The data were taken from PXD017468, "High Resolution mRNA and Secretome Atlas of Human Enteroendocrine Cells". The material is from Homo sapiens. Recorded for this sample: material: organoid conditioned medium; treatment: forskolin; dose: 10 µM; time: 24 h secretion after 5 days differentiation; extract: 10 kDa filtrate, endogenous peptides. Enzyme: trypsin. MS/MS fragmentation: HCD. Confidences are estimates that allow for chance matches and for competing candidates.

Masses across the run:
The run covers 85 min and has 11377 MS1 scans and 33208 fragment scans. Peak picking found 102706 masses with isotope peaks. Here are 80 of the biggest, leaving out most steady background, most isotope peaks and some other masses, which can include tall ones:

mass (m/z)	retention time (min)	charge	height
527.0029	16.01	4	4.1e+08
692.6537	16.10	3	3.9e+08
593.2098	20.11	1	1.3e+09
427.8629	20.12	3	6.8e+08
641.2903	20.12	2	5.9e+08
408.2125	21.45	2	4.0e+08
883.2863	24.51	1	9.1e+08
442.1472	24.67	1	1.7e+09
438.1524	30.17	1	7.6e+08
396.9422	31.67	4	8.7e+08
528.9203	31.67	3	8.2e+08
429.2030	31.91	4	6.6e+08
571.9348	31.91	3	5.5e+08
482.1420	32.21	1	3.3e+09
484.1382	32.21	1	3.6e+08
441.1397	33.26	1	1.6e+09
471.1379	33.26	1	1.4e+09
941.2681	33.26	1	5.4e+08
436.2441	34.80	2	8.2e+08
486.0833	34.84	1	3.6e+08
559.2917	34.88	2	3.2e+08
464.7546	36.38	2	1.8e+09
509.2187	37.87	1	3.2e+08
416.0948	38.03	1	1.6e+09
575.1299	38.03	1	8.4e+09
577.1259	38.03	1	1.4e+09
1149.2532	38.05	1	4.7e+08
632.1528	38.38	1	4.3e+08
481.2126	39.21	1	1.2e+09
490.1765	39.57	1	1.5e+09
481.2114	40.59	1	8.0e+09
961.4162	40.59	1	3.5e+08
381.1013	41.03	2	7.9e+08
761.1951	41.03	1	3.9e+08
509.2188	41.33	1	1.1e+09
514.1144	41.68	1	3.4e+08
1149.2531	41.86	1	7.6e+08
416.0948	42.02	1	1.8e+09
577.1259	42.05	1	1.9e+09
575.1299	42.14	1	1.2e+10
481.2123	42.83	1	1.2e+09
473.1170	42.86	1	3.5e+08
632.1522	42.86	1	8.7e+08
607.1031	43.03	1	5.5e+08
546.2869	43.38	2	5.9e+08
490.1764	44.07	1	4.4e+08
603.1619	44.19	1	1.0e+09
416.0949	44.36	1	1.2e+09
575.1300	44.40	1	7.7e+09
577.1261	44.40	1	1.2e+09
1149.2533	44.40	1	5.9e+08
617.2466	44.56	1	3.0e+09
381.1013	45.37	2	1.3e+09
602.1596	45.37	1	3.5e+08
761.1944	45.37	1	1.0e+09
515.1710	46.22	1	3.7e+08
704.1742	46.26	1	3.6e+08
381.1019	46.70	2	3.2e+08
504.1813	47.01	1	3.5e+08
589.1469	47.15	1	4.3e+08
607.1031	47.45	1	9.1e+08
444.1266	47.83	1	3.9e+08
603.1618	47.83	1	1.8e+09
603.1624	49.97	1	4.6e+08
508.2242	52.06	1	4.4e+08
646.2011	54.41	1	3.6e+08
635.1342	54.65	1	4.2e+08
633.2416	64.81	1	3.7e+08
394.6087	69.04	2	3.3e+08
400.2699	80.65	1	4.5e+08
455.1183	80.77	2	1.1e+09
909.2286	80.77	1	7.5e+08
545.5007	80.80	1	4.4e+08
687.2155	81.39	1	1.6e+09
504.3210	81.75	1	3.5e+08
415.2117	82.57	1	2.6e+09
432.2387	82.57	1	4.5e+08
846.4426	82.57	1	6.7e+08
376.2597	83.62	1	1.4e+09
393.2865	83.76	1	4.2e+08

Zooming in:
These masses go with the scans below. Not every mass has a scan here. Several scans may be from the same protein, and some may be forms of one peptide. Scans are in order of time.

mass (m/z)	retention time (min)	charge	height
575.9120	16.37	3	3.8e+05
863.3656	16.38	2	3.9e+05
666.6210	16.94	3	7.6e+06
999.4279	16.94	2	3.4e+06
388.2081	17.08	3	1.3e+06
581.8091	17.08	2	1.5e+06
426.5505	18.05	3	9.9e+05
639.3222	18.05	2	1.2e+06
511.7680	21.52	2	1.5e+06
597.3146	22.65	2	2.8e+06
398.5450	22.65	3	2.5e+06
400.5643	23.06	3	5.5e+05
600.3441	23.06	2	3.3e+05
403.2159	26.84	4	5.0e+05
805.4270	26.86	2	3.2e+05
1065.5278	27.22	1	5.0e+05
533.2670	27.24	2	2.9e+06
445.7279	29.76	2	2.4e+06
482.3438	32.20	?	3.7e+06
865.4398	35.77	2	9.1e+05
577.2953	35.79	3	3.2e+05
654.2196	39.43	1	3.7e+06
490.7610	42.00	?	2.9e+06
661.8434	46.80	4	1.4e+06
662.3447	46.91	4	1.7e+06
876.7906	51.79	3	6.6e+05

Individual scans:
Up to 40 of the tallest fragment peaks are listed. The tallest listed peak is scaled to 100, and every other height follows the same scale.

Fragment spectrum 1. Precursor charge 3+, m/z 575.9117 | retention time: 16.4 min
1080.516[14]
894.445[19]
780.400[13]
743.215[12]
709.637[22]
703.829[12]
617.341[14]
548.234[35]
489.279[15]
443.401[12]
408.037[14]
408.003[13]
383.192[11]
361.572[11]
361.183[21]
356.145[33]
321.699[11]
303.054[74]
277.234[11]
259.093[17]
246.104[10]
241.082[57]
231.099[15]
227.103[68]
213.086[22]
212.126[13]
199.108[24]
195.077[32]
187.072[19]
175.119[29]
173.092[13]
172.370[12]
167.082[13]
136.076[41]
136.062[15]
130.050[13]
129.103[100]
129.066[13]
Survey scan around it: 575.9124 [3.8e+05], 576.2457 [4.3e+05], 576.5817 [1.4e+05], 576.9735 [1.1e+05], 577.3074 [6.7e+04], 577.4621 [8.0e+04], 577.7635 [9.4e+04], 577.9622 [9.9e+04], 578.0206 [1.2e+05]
Ions assigned:
241.082 → b2-H2O
136.076 → imm(Y)
175.119 → y1
361.183 → y3
894.445 → y7
259.093 → b2
489.279 → y4
231.099 → a2
1080.516 → y9
617.341 → y5
780.400 → y6
Best hit: EEEEEGENYQKGER 99%

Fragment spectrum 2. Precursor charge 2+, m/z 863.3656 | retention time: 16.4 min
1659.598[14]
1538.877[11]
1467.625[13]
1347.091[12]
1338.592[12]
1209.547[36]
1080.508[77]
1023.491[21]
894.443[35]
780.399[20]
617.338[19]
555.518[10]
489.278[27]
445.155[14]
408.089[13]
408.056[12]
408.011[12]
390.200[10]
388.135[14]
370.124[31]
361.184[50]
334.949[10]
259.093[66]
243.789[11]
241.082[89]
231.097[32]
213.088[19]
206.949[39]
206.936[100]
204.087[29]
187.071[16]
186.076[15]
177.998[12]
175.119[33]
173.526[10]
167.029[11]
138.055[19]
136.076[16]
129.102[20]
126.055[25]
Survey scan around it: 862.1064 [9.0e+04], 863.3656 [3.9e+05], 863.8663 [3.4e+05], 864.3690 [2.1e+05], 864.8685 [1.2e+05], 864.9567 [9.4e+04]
The same neutral mass as scan 1, in a different charge state and at about the same time. Shared peaks include scan 1's b2, y1, y3, y4, y5, y6, y7 and y9.
Ions assigned:
241.082 → b2-H2O
1080.508 → y9
259.093 → b2
361.184 → y3
1209.547 → y10
894.443 → y7
175.119 → y1
231.097 → a2
370.124 → b3-H2O
489.278 → y4
1023.491 → y8
780.399 → y6
617.338 → y5
136.076 → imm(Y)
187.071 → int EG
445.155 → int EEEG
388.135 → b3
1467.625 → y12
1338.592 → y11
Best hit: EEEEEGENYQKGER 99%

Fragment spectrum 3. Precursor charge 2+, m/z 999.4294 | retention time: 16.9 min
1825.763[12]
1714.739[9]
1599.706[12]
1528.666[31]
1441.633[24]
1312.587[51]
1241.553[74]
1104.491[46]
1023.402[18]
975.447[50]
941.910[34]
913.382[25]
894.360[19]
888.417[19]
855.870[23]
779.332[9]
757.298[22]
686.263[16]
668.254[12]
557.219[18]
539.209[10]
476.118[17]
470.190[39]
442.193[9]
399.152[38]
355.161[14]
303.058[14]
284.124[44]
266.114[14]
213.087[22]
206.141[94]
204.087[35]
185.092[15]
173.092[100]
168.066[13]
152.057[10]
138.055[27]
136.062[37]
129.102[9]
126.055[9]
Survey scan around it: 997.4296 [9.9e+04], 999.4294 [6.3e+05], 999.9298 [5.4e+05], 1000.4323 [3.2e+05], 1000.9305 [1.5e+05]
Ions assigned:
173.092 → y2
1241.553 → y13
1312.587 → y14
975.447 → y11
1104.491 → y12
284.124 → b3
470.190 → b5
399.152 → b4
941.910 → y20 2+
1528.666 → y16
913.382 → b19 2+
1441.633 → y15
757.298 → b8
213.087 → b2
888.417 → y10
894.360 → b9
557.219 → b6
1023.402 → b10
686.263 → b7
185.092 → a2
266.114 → b3-H2O
355.161 → int PADA
1599.706 → y17
1825.763 → b19
668.254 → b7-H2O
539.209 → b6-H2O
442.193 → a5
1714.739 → y18
Best hit: DPADASEAHESSSRGEAGAPG 99%

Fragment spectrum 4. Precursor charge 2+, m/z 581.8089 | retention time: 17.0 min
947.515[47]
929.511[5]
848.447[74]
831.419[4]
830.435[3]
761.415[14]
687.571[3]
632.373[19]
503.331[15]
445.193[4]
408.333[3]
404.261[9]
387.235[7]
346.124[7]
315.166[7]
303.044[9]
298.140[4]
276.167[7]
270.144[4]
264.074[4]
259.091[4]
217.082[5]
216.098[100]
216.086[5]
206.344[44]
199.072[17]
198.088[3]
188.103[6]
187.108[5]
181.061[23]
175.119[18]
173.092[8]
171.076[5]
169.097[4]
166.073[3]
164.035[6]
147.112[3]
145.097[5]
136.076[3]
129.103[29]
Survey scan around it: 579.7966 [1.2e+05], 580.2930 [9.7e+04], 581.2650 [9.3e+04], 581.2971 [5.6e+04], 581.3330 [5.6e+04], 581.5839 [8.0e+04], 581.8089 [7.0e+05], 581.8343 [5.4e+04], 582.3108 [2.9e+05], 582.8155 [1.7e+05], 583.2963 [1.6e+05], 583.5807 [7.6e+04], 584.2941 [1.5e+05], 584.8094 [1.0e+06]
Ions assigned:
216.098 → b2
848.447 → y7
947.515 → y8
632.373 → y5
175.119 → y1
199.072 → b2-NH3
503.331 → y4
761.415 → y6
404.261 → y3
346.124 → int SEE
387.235 → y3-NH3
276.167 → y2
315.166 → b3
188.103 → a2
187.108 → int VS
929.511 → y8-H2O
217.082 → int SE
298.140 → b3-NH3
259.091 → int EE
169.097 → int VS-H2O
831.419 → y7-NH3
445.193 → int VSEE
830.435 → y7-H2O
198.088 → b2-H2O
Best hit: SQVSEEVKTR 99%

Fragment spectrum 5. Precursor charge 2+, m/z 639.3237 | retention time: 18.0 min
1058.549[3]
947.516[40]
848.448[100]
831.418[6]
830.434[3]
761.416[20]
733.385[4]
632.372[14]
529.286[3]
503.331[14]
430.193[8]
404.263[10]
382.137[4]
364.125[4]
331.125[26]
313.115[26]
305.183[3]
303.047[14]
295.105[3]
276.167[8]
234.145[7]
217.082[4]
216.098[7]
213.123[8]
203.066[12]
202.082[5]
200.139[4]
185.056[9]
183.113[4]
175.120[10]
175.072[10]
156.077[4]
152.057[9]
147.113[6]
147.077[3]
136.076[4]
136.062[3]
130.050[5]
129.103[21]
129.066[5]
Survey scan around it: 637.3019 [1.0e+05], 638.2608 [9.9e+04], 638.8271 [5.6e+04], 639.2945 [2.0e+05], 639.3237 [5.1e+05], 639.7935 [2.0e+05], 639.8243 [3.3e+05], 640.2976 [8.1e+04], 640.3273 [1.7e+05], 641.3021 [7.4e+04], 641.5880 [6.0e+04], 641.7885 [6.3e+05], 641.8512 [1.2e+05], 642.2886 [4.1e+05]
Compared with scan 4, the neutral mass is about 115.03 Da heavier. Recurring here: scan 4's y1, y2, y3, y4, y5, y6, y7 and y8. Moved by the same mass: that scan's b2 to 331.125 (b3 here), b3 to 430.193 (b4 here).
Ions assigned:
848.448 → y7
947.516 → y8
313.115 → b3-H2O
331.125 → b3
761.416 → y6
632.372 → y5
503.331 → y4
203.066 → b2
175.120 → y1
404.263 → y3
175.072 → a2
185.056 → b2-H2O
276.167 → y2
430.193 → b4
216.098 → int SQ
831.418 → y7-NH3
217.082 → int SE
830.434 → y7-H2O
529.286 → y9-H2O 2+
1058.549 → y9-NH3
Best hit: DSQVSEEVKTR 99%

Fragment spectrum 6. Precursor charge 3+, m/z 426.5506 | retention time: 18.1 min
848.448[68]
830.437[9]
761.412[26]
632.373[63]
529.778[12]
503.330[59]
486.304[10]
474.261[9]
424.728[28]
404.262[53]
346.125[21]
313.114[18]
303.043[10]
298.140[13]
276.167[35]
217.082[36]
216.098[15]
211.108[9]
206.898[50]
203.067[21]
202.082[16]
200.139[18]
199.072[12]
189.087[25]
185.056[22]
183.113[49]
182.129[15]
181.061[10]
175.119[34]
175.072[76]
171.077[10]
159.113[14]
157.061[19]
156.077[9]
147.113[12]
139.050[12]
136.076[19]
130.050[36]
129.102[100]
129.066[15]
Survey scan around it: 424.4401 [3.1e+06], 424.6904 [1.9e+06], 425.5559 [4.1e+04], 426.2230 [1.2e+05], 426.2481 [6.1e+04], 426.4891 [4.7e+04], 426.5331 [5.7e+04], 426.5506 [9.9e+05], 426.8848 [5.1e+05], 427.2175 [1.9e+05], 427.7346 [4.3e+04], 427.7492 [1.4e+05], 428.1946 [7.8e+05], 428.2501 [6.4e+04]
The same neutral mass as scan 5, at another charge and at about the same time. The peaks in common include scan 5's b2, y1, y2, y3, y4, y5, y6 and y7.
Ions assigned:
175.072 → a2
848.448 → y7
632.373 → y5
503.330 → y4
404.262 → y3
217.082 → int SE
276.167 → y2
175.119 → y1
424.728 → y7 2+
761.412 → y6
189.087 → int SE-CO
185.056 → b2-H2O
346.125 → int SEE
203.067 → b2
313.114 → b3-H2O
216.098 → int SQ
199.072 → int SE-H2O
529.778 → y9-NH3 2+
486.304 → y4-NH3
830.437 → y7-H2O
474.261 → y8 2+
Best hit: DSQVSEEVKTR 99%

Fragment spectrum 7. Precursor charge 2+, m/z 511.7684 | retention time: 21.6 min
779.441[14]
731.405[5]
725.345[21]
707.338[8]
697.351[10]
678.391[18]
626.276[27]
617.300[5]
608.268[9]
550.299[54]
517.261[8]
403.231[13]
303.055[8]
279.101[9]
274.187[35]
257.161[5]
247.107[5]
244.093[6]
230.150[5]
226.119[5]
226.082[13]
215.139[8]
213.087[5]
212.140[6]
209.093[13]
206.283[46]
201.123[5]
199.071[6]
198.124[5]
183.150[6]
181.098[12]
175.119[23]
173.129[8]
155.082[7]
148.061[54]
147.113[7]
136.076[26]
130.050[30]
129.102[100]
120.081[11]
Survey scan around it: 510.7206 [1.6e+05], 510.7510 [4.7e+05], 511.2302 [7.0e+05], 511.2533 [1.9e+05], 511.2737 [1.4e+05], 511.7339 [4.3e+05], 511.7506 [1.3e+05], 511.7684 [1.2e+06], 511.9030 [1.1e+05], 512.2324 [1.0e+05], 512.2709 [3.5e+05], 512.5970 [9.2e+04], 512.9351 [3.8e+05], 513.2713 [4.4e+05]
Ions assigned:
550.299 → y4
274.187 → y2
175.119 → y1
678.391 → y5
779.441 → y6
226.082 → b2-H2O
403.231 → y3
120.081 → imm(F)
244.093 → b2
257.161 → y2-NH3
Best hit: ENTKFEVR 99%

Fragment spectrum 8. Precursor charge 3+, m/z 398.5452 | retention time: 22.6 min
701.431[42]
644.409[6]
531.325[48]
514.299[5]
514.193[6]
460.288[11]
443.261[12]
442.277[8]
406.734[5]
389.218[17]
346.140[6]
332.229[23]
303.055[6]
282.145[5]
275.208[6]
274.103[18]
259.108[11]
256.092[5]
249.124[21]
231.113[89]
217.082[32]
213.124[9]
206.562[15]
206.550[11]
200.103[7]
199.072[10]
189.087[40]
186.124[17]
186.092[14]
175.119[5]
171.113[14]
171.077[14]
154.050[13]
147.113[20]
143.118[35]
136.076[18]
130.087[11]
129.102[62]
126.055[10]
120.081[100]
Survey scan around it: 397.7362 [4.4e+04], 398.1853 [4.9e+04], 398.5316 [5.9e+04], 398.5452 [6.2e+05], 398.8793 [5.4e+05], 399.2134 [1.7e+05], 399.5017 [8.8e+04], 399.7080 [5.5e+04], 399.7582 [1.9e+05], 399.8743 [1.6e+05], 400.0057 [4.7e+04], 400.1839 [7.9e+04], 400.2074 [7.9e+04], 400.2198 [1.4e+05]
Ions assigned:
120.081 → imm(F)
129.102 → y1-H2O
531.325 → y5
701.431 → y7
189.087 → int SE-CO
143.118 → int GL-CO
217.082 → int SE
332.229 → y3
249.124 → a2
147.113 → y1
274.103 → int SEG
186.124 → int GK
171.113 → int GL
443.261 → y4-NH3
130.087 → y1-NH3
259.108 → b2-H2O
460.288 → y4
199.072 → int SE-H2O
442.277 → y4-H2O
200.103 → int AQ
346.140 → b3-H2O
275.208 → y2
644.409 → y6
256.092 → int SEG-H2O
406.734 → y8-H2O 2+
514.299 → y5-NH3
Best hit: EFSEGLAQGKK 99%

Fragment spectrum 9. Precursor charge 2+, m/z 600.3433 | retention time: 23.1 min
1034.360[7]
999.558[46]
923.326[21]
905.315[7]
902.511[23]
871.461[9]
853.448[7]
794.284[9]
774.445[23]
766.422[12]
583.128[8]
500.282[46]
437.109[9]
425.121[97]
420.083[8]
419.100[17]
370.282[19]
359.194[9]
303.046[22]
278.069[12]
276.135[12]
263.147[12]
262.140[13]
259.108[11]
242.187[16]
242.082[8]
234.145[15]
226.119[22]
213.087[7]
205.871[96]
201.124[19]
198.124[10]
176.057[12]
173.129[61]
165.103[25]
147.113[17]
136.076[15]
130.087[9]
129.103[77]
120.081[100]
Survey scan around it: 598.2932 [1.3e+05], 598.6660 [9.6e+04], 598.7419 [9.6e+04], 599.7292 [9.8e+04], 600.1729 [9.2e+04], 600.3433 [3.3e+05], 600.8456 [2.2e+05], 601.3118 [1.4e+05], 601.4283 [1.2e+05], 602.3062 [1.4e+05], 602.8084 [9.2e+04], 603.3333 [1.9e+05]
Ions assigned:
129.103 → y1-H2O
173.129 → a2
500.282 → y9 2+
999.558 → y9
902.511 → y8
774.445 → y7
201.124 → b2
147.113 → y1
234.145 → y2
130.087 → y1-NH3
Best hit: SLPQVERGVSK 99%

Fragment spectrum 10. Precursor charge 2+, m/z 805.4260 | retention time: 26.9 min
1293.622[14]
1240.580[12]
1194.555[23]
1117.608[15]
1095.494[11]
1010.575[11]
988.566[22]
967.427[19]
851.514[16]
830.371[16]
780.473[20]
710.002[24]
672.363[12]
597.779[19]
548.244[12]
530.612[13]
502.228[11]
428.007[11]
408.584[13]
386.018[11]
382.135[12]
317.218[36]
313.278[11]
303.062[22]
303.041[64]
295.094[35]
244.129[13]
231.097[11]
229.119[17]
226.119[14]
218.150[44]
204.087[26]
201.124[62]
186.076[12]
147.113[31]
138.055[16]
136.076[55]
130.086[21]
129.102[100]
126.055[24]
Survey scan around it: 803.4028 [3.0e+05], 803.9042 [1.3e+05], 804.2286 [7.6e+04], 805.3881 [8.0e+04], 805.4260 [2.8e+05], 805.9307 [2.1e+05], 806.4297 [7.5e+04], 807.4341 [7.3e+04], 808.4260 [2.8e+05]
Ions assigned:
129.102 → y1-H2O
201.124 → a2
136.076 → imm(Y)
218.150 → y2
317.218 → y3
147.113 → y1
1194.555 → b10
988.566 → y9
130.086 → y1-NH3
780.473 → y7
967.427 → b8
597.779 → b10 2+
229.119 → b2
851.514 → y8
830.371 → b7
1117.608 → y10
1293.622 → b11
548.244 → b9 2+
1095.494 → b9
231.097 → int TE
Best hit: DIYTEHAHQVVVAK 99%

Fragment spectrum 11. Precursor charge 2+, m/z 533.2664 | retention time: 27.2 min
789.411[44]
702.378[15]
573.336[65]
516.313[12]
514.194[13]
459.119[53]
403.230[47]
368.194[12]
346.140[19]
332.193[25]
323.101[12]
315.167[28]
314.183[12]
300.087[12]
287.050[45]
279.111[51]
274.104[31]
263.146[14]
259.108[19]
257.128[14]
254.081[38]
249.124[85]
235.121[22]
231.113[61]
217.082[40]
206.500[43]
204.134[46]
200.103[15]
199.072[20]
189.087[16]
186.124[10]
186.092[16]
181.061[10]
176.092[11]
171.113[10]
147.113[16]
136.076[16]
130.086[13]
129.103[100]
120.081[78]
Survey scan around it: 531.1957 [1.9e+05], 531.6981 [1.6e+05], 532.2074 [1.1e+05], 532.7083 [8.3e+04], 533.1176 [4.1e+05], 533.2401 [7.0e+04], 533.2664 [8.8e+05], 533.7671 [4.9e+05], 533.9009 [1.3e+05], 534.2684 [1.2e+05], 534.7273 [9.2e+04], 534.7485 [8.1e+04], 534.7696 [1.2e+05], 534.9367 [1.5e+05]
Relative to scan 8, the neutral mass is about 128.10 Da lighter. Recurring here: that scan's y1. Shifted by that mass: that scan's y3 to 204.134 (y2 here), y4 to 332.193 (y3 here), y5 to 403.230 (y4 here), y6 to 516.313 (y5 here), y7 to 573.336 (y6 here).
Ions assigned:
129.103 → y1-H2O
249.124 → a2
120.081 → imm(F)
573.336 → y6
403.230 → y4
204.134 → y2
789.411 → y8
217.082 → int SE
274.104 → int SEG
315.167 → y3-NH3
332.193 → y3
199.072 → int SE-H2O
259.108 → b2-H2O
346.140 → b3-H2O
189.087 → int SE-CO
147.113 → y1
702.378 → y7
200.103 → int AQ
130.086 → y1-NH3
314.183 → y3-H2O
516.313 → y5
186.124 → y2-H2O
171.113 → int GL
Best hit: EFSEGLAQGK 99%

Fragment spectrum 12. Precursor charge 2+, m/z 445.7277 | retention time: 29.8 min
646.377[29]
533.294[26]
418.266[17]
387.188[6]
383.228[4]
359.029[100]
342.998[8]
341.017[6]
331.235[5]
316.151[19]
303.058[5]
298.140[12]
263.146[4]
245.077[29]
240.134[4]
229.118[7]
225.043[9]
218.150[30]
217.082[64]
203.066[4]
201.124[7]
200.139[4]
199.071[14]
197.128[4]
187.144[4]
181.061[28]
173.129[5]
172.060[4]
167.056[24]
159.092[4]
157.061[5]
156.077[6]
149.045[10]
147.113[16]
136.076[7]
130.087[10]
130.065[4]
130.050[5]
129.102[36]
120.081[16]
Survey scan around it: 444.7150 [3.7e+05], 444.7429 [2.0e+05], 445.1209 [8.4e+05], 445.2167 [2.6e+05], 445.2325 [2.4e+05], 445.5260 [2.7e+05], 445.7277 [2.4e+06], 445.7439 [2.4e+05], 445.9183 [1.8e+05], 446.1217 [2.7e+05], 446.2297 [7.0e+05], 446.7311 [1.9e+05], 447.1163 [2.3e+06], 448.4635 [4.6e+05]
Ions assigned:
217.082 → a2
129.102 → y1-H2O
218.150 → y2
646.377 → y6
245.077 → b2
533.294 → y5
316.151 → int LDS
418.266 → y4
147.113 → y1
298.140 → int LDS-H2O
130.087 → y1-NH3
201.124 → y2-NH3
387.188 → int DSIA
331.235 → y3
200.139 → y2-H2O
Best hit: DELDSIAK 99%

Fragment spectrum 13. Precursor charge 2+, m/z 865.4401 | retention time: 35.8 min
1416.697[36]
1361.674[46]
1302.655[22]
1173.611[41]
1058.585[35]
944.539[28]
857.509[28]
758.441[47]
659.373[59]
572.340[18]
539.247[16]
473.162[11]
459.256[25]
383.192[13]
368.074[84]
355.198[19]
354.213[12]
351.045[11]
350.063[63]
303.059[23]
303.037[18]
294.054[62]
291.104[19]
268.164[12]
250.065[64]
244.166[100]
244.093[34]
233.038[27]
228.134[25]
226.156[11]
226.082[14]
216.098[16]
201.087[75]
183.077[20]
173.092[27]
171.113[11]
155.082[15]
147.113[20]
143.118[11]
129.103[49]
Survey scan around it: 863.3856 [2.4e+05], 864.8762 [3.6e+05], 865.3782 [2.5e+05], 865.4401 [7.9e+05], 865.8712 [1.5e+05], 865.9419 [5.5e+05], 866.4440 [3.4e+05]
Ions assigned:
244.166 → y2
201.087 → b2
659.373 → y6
129.103 → y1-H2O
758.441 → y7
1173.611 → y11
1416.697 → y13
1058.585 → y10
244.093 → int NE
857.509 → y8
944.539 → y9
173.092 → a2
459.256 → y4
228.134 → int IN
1302.655 → y12
183.077 → b2-H2O
147.113 → y1
355.198 → y3-NH3
572.340 → y5
216.098 → int SQ
539.247 → b5-H2O
226.082 → int NE-H2O
354.213 → y3-H2O
226.156 → y2-H2O
473.162 → int NEDN
Best hit: EAINEDNSVVSLSQPK 99%

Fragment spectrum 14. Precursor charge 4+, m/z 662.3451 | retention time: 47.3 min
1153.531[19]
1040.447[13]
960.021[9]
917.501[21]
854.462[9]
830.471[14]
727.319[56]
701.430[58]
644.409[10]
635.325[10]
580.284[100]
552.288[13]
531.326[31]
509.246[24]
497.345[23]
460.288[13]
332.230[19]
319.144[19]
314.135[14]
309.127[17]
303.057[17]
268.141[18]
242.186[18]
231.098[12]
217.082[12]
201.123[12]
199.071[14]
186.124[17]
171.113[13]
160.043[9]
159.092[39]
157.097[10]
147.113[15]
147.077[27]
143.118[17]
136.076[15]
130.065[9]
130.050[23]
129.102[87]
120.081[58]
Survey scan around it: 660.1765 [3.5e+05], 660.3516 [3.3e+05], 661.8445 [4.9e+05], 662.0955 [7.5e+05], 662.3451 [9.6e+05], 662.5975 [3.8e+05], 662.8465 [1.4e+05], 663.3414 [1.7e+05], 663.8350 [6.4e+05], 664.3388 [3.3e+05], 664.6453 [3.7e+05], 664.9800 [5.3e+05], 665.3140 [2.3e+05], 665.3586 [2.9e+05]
Relative to scan 8, the neutral mass is about 1452.74 Da heavier. The peaks in common include scan 8's y1, y3, y4, y5, y6 and y7.
Ions assigned:
580.284 → b6-H2O
129.102 → y1-H2O
701.430 → y7
120.081 → imm(F)
531.326 → y5
509.246 → b5-H2O
917.501 → y9
332.230 → y3
268.141 → b2-H2O
242.186 → int IK
186.124 → int KG
143.118 → int GL-CO
147.113 → y1
314.135 → int PSE
199.071 → int SE-H2O
830.471 → y8
460.288 → y4
171.113 → int GL
217.082 → int SE
644.409 → y6
Best hit: Q[+0.9840]RPSGAMPSEIKGLEFSEGLAQGKK 85%; QRPSGAMPSEIKGLEFSEGLAQGKK via the M+1 peak 5%
The 1 Da shift has two readings: isotope or deamidation.

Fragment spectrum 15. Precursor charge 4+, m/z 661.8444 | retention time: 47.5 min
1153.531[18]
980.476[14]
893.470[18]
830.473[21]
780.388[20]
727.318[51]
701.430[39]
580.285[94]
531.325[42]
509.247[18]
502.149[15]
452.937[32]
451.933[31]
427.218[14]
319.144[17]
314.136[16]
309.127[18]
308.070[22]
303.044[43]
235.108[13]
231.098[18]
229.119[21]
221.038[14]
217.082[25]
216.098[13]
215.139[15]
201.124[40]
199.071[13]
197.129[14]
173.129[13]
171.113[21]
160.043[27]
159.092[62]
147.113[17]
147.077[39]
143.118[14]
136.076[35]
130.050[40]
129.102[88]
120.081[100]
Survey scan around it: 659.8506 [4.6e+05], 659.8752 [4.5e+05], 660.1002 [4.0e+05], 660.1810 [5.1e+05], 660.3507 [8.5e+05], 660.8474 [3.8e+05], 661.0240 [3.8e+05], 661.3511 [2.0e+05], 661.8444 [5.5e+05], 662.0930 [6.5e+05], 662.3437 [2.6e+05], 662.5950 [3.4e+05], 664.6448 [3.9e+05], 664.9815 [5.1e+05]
Against scan 14, this peptide measures about 2.00 Da lighter. Recurring here: that scan's y1, y5, y7 and y8.
Ions assigned:
120.081 → imm(F)
580.285 → b6
129.102 → y1-H2O
727.318 → b7
531.325 → y5
701.430 → y7
830.473 → y8
509.247 → b5
1153.531 → b11
147.113 → y1
314.136 → int PSE
427.218 → int PSEI
216.098 → int SGA
Best hit: [-17.0265]-QRPSGAM[+15.9949]PSEIKGLEFSEGLAQGKK 90%

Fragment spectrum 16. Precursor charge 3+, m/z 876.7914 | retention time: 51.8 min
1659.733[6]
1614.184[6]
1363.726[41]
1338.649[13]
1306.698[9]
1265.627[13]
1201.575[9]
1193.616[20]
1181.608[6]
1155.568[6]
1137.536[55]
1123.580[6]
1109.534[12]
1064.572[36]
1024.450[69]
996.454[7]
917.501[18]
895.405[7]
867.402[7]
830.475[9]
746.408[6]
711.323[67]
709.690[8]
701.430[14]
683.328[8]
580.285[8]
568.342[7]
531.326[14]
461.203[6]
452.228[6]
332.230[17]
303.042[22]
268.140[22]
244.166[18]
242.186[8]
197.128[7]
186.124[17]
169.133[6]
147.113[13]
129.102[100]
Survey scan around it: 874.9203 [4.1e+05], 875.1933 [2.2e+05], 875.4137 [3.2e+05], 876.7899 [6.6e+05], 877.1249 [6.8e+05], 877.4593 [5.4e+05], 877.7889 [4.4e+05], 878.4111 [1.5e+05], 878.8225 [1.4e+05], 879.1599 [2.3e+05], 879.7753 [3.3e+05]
Relative to scan 15, the neutral mass is about 16.00 Da lighter. Recurring here: scan 15's b6, y1, y5, y7 and y8. Moved by the same mass: that scan's b7 to 711.323, b11 to 1137.536.
Ions assigned:
129.102 → y1-H2O
1024.450 → b10
711.323 → b7
1137.536 → b11
1363.726 → y13
1064.572 → y10
268.140 → b2
1193.616 → y11
917.501 → y9
186.124 → int KG
332.230 → y3
701.430 → y7
531.326 → y5
1265.627 → b12
147.113 → y1
1109.534 → a11
1306.698 → y12
830.475 → y8
683.328 → a7
242.186 → int IK
580.285 → b6
996.454 → a10
895.405 → b9
452.228 → b4
746.408 → y14 2+
1123.580 → y22-H2O 2+
Best hit: [-17.0265]-QRPSGAMPSEIKGLEFSEGLAQGKK 99%

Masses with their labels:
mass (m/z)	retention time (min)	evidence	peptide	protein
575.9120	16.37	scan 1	EEEEEGENYQKGER	CHGB
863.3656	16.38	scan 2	EEEEEGENYQKGER	CHGB
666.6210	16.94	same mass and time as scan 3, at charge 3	DPADASEAHESSSRGEAGAPG	CHGB
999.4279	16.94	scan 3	DPADASEAHESSSRGEAGAPG	CHGB
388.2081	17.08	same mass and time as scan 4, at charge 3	SQVSEEVKTR	CHGB
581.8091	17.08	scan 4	SQVSEEVKTR	CHGB
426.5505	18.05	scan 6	DSQVSEEVKTR	CHGB
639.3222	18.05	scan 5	DSQVSEEVKTR	CHGB
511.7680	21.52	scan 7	ENTKFEVR	CHGB
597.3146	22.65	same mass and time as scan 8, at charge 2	EFSEGLAQGKK	NOG
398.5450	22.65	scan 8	EFSEGLAQGKK	NOG
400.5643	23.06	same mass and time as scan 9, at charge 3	SLPQVERGVSK	WDR1
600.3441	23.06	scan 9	SLPQVERGVSK	WDR1
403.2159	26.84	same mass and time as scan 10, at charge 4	DIYTEHAHQVVVAK	WDR1
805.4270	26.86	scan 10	DIYTEHAHQVVVAK	WDR1
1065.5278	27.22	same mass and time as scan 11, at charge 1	EFSEGLAQGK	NOG
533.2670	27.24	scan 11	EFSEGLAQGK	NOG
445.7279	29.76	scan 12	DELDSIAK	VCP
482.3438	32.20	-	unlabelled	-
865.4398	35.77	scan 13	EAINEDNSVVSLSQPK	VCP
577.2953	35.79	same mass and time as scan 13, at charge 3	EAINEDNSVVSLSQPK	VCP
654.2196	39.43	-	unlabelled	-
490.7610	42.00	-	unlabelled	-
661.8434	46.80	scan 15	[-17.0265]-QRPSGAM[+15.9949]PSEIKGLEFSEGLAQGKK	NOG
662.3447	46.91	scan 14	Q[+0.9840]RPSGAMPSEIKGLEFSEGLAQGKK	NOG
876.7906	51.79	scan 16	[-17.0265]-QRPSGAMPSEIKGLEFSEGLAQGKK	NOG

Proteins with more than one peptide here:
- Scans 1, 2, 3, 4, 5, 6 and 7: 5 peptides of Secretogranin-1 (CHGB, P05060). These scans cover residues 77-84, 88-108, 145-155 and 165-178 of its 677 residues.
- Scans 8, 11, 14, 15 and 16: 3 peptides of Noggin (NOG, Q13253). These scans cover residues 110-134 of its 232 residues.
- Scans 9 and 10: 2 peptides of WD repeat-containing protein 1 (WDR1, O75083). These scans cover residues 11-21 and 52-65 of its 606 residues.
- Scans 12 and 13: 2 peptides of Transitional endoplasmic reticulum ATPase (VCP, P55072). These scans cover residues 30-45 and 577-584 of its 806 residues.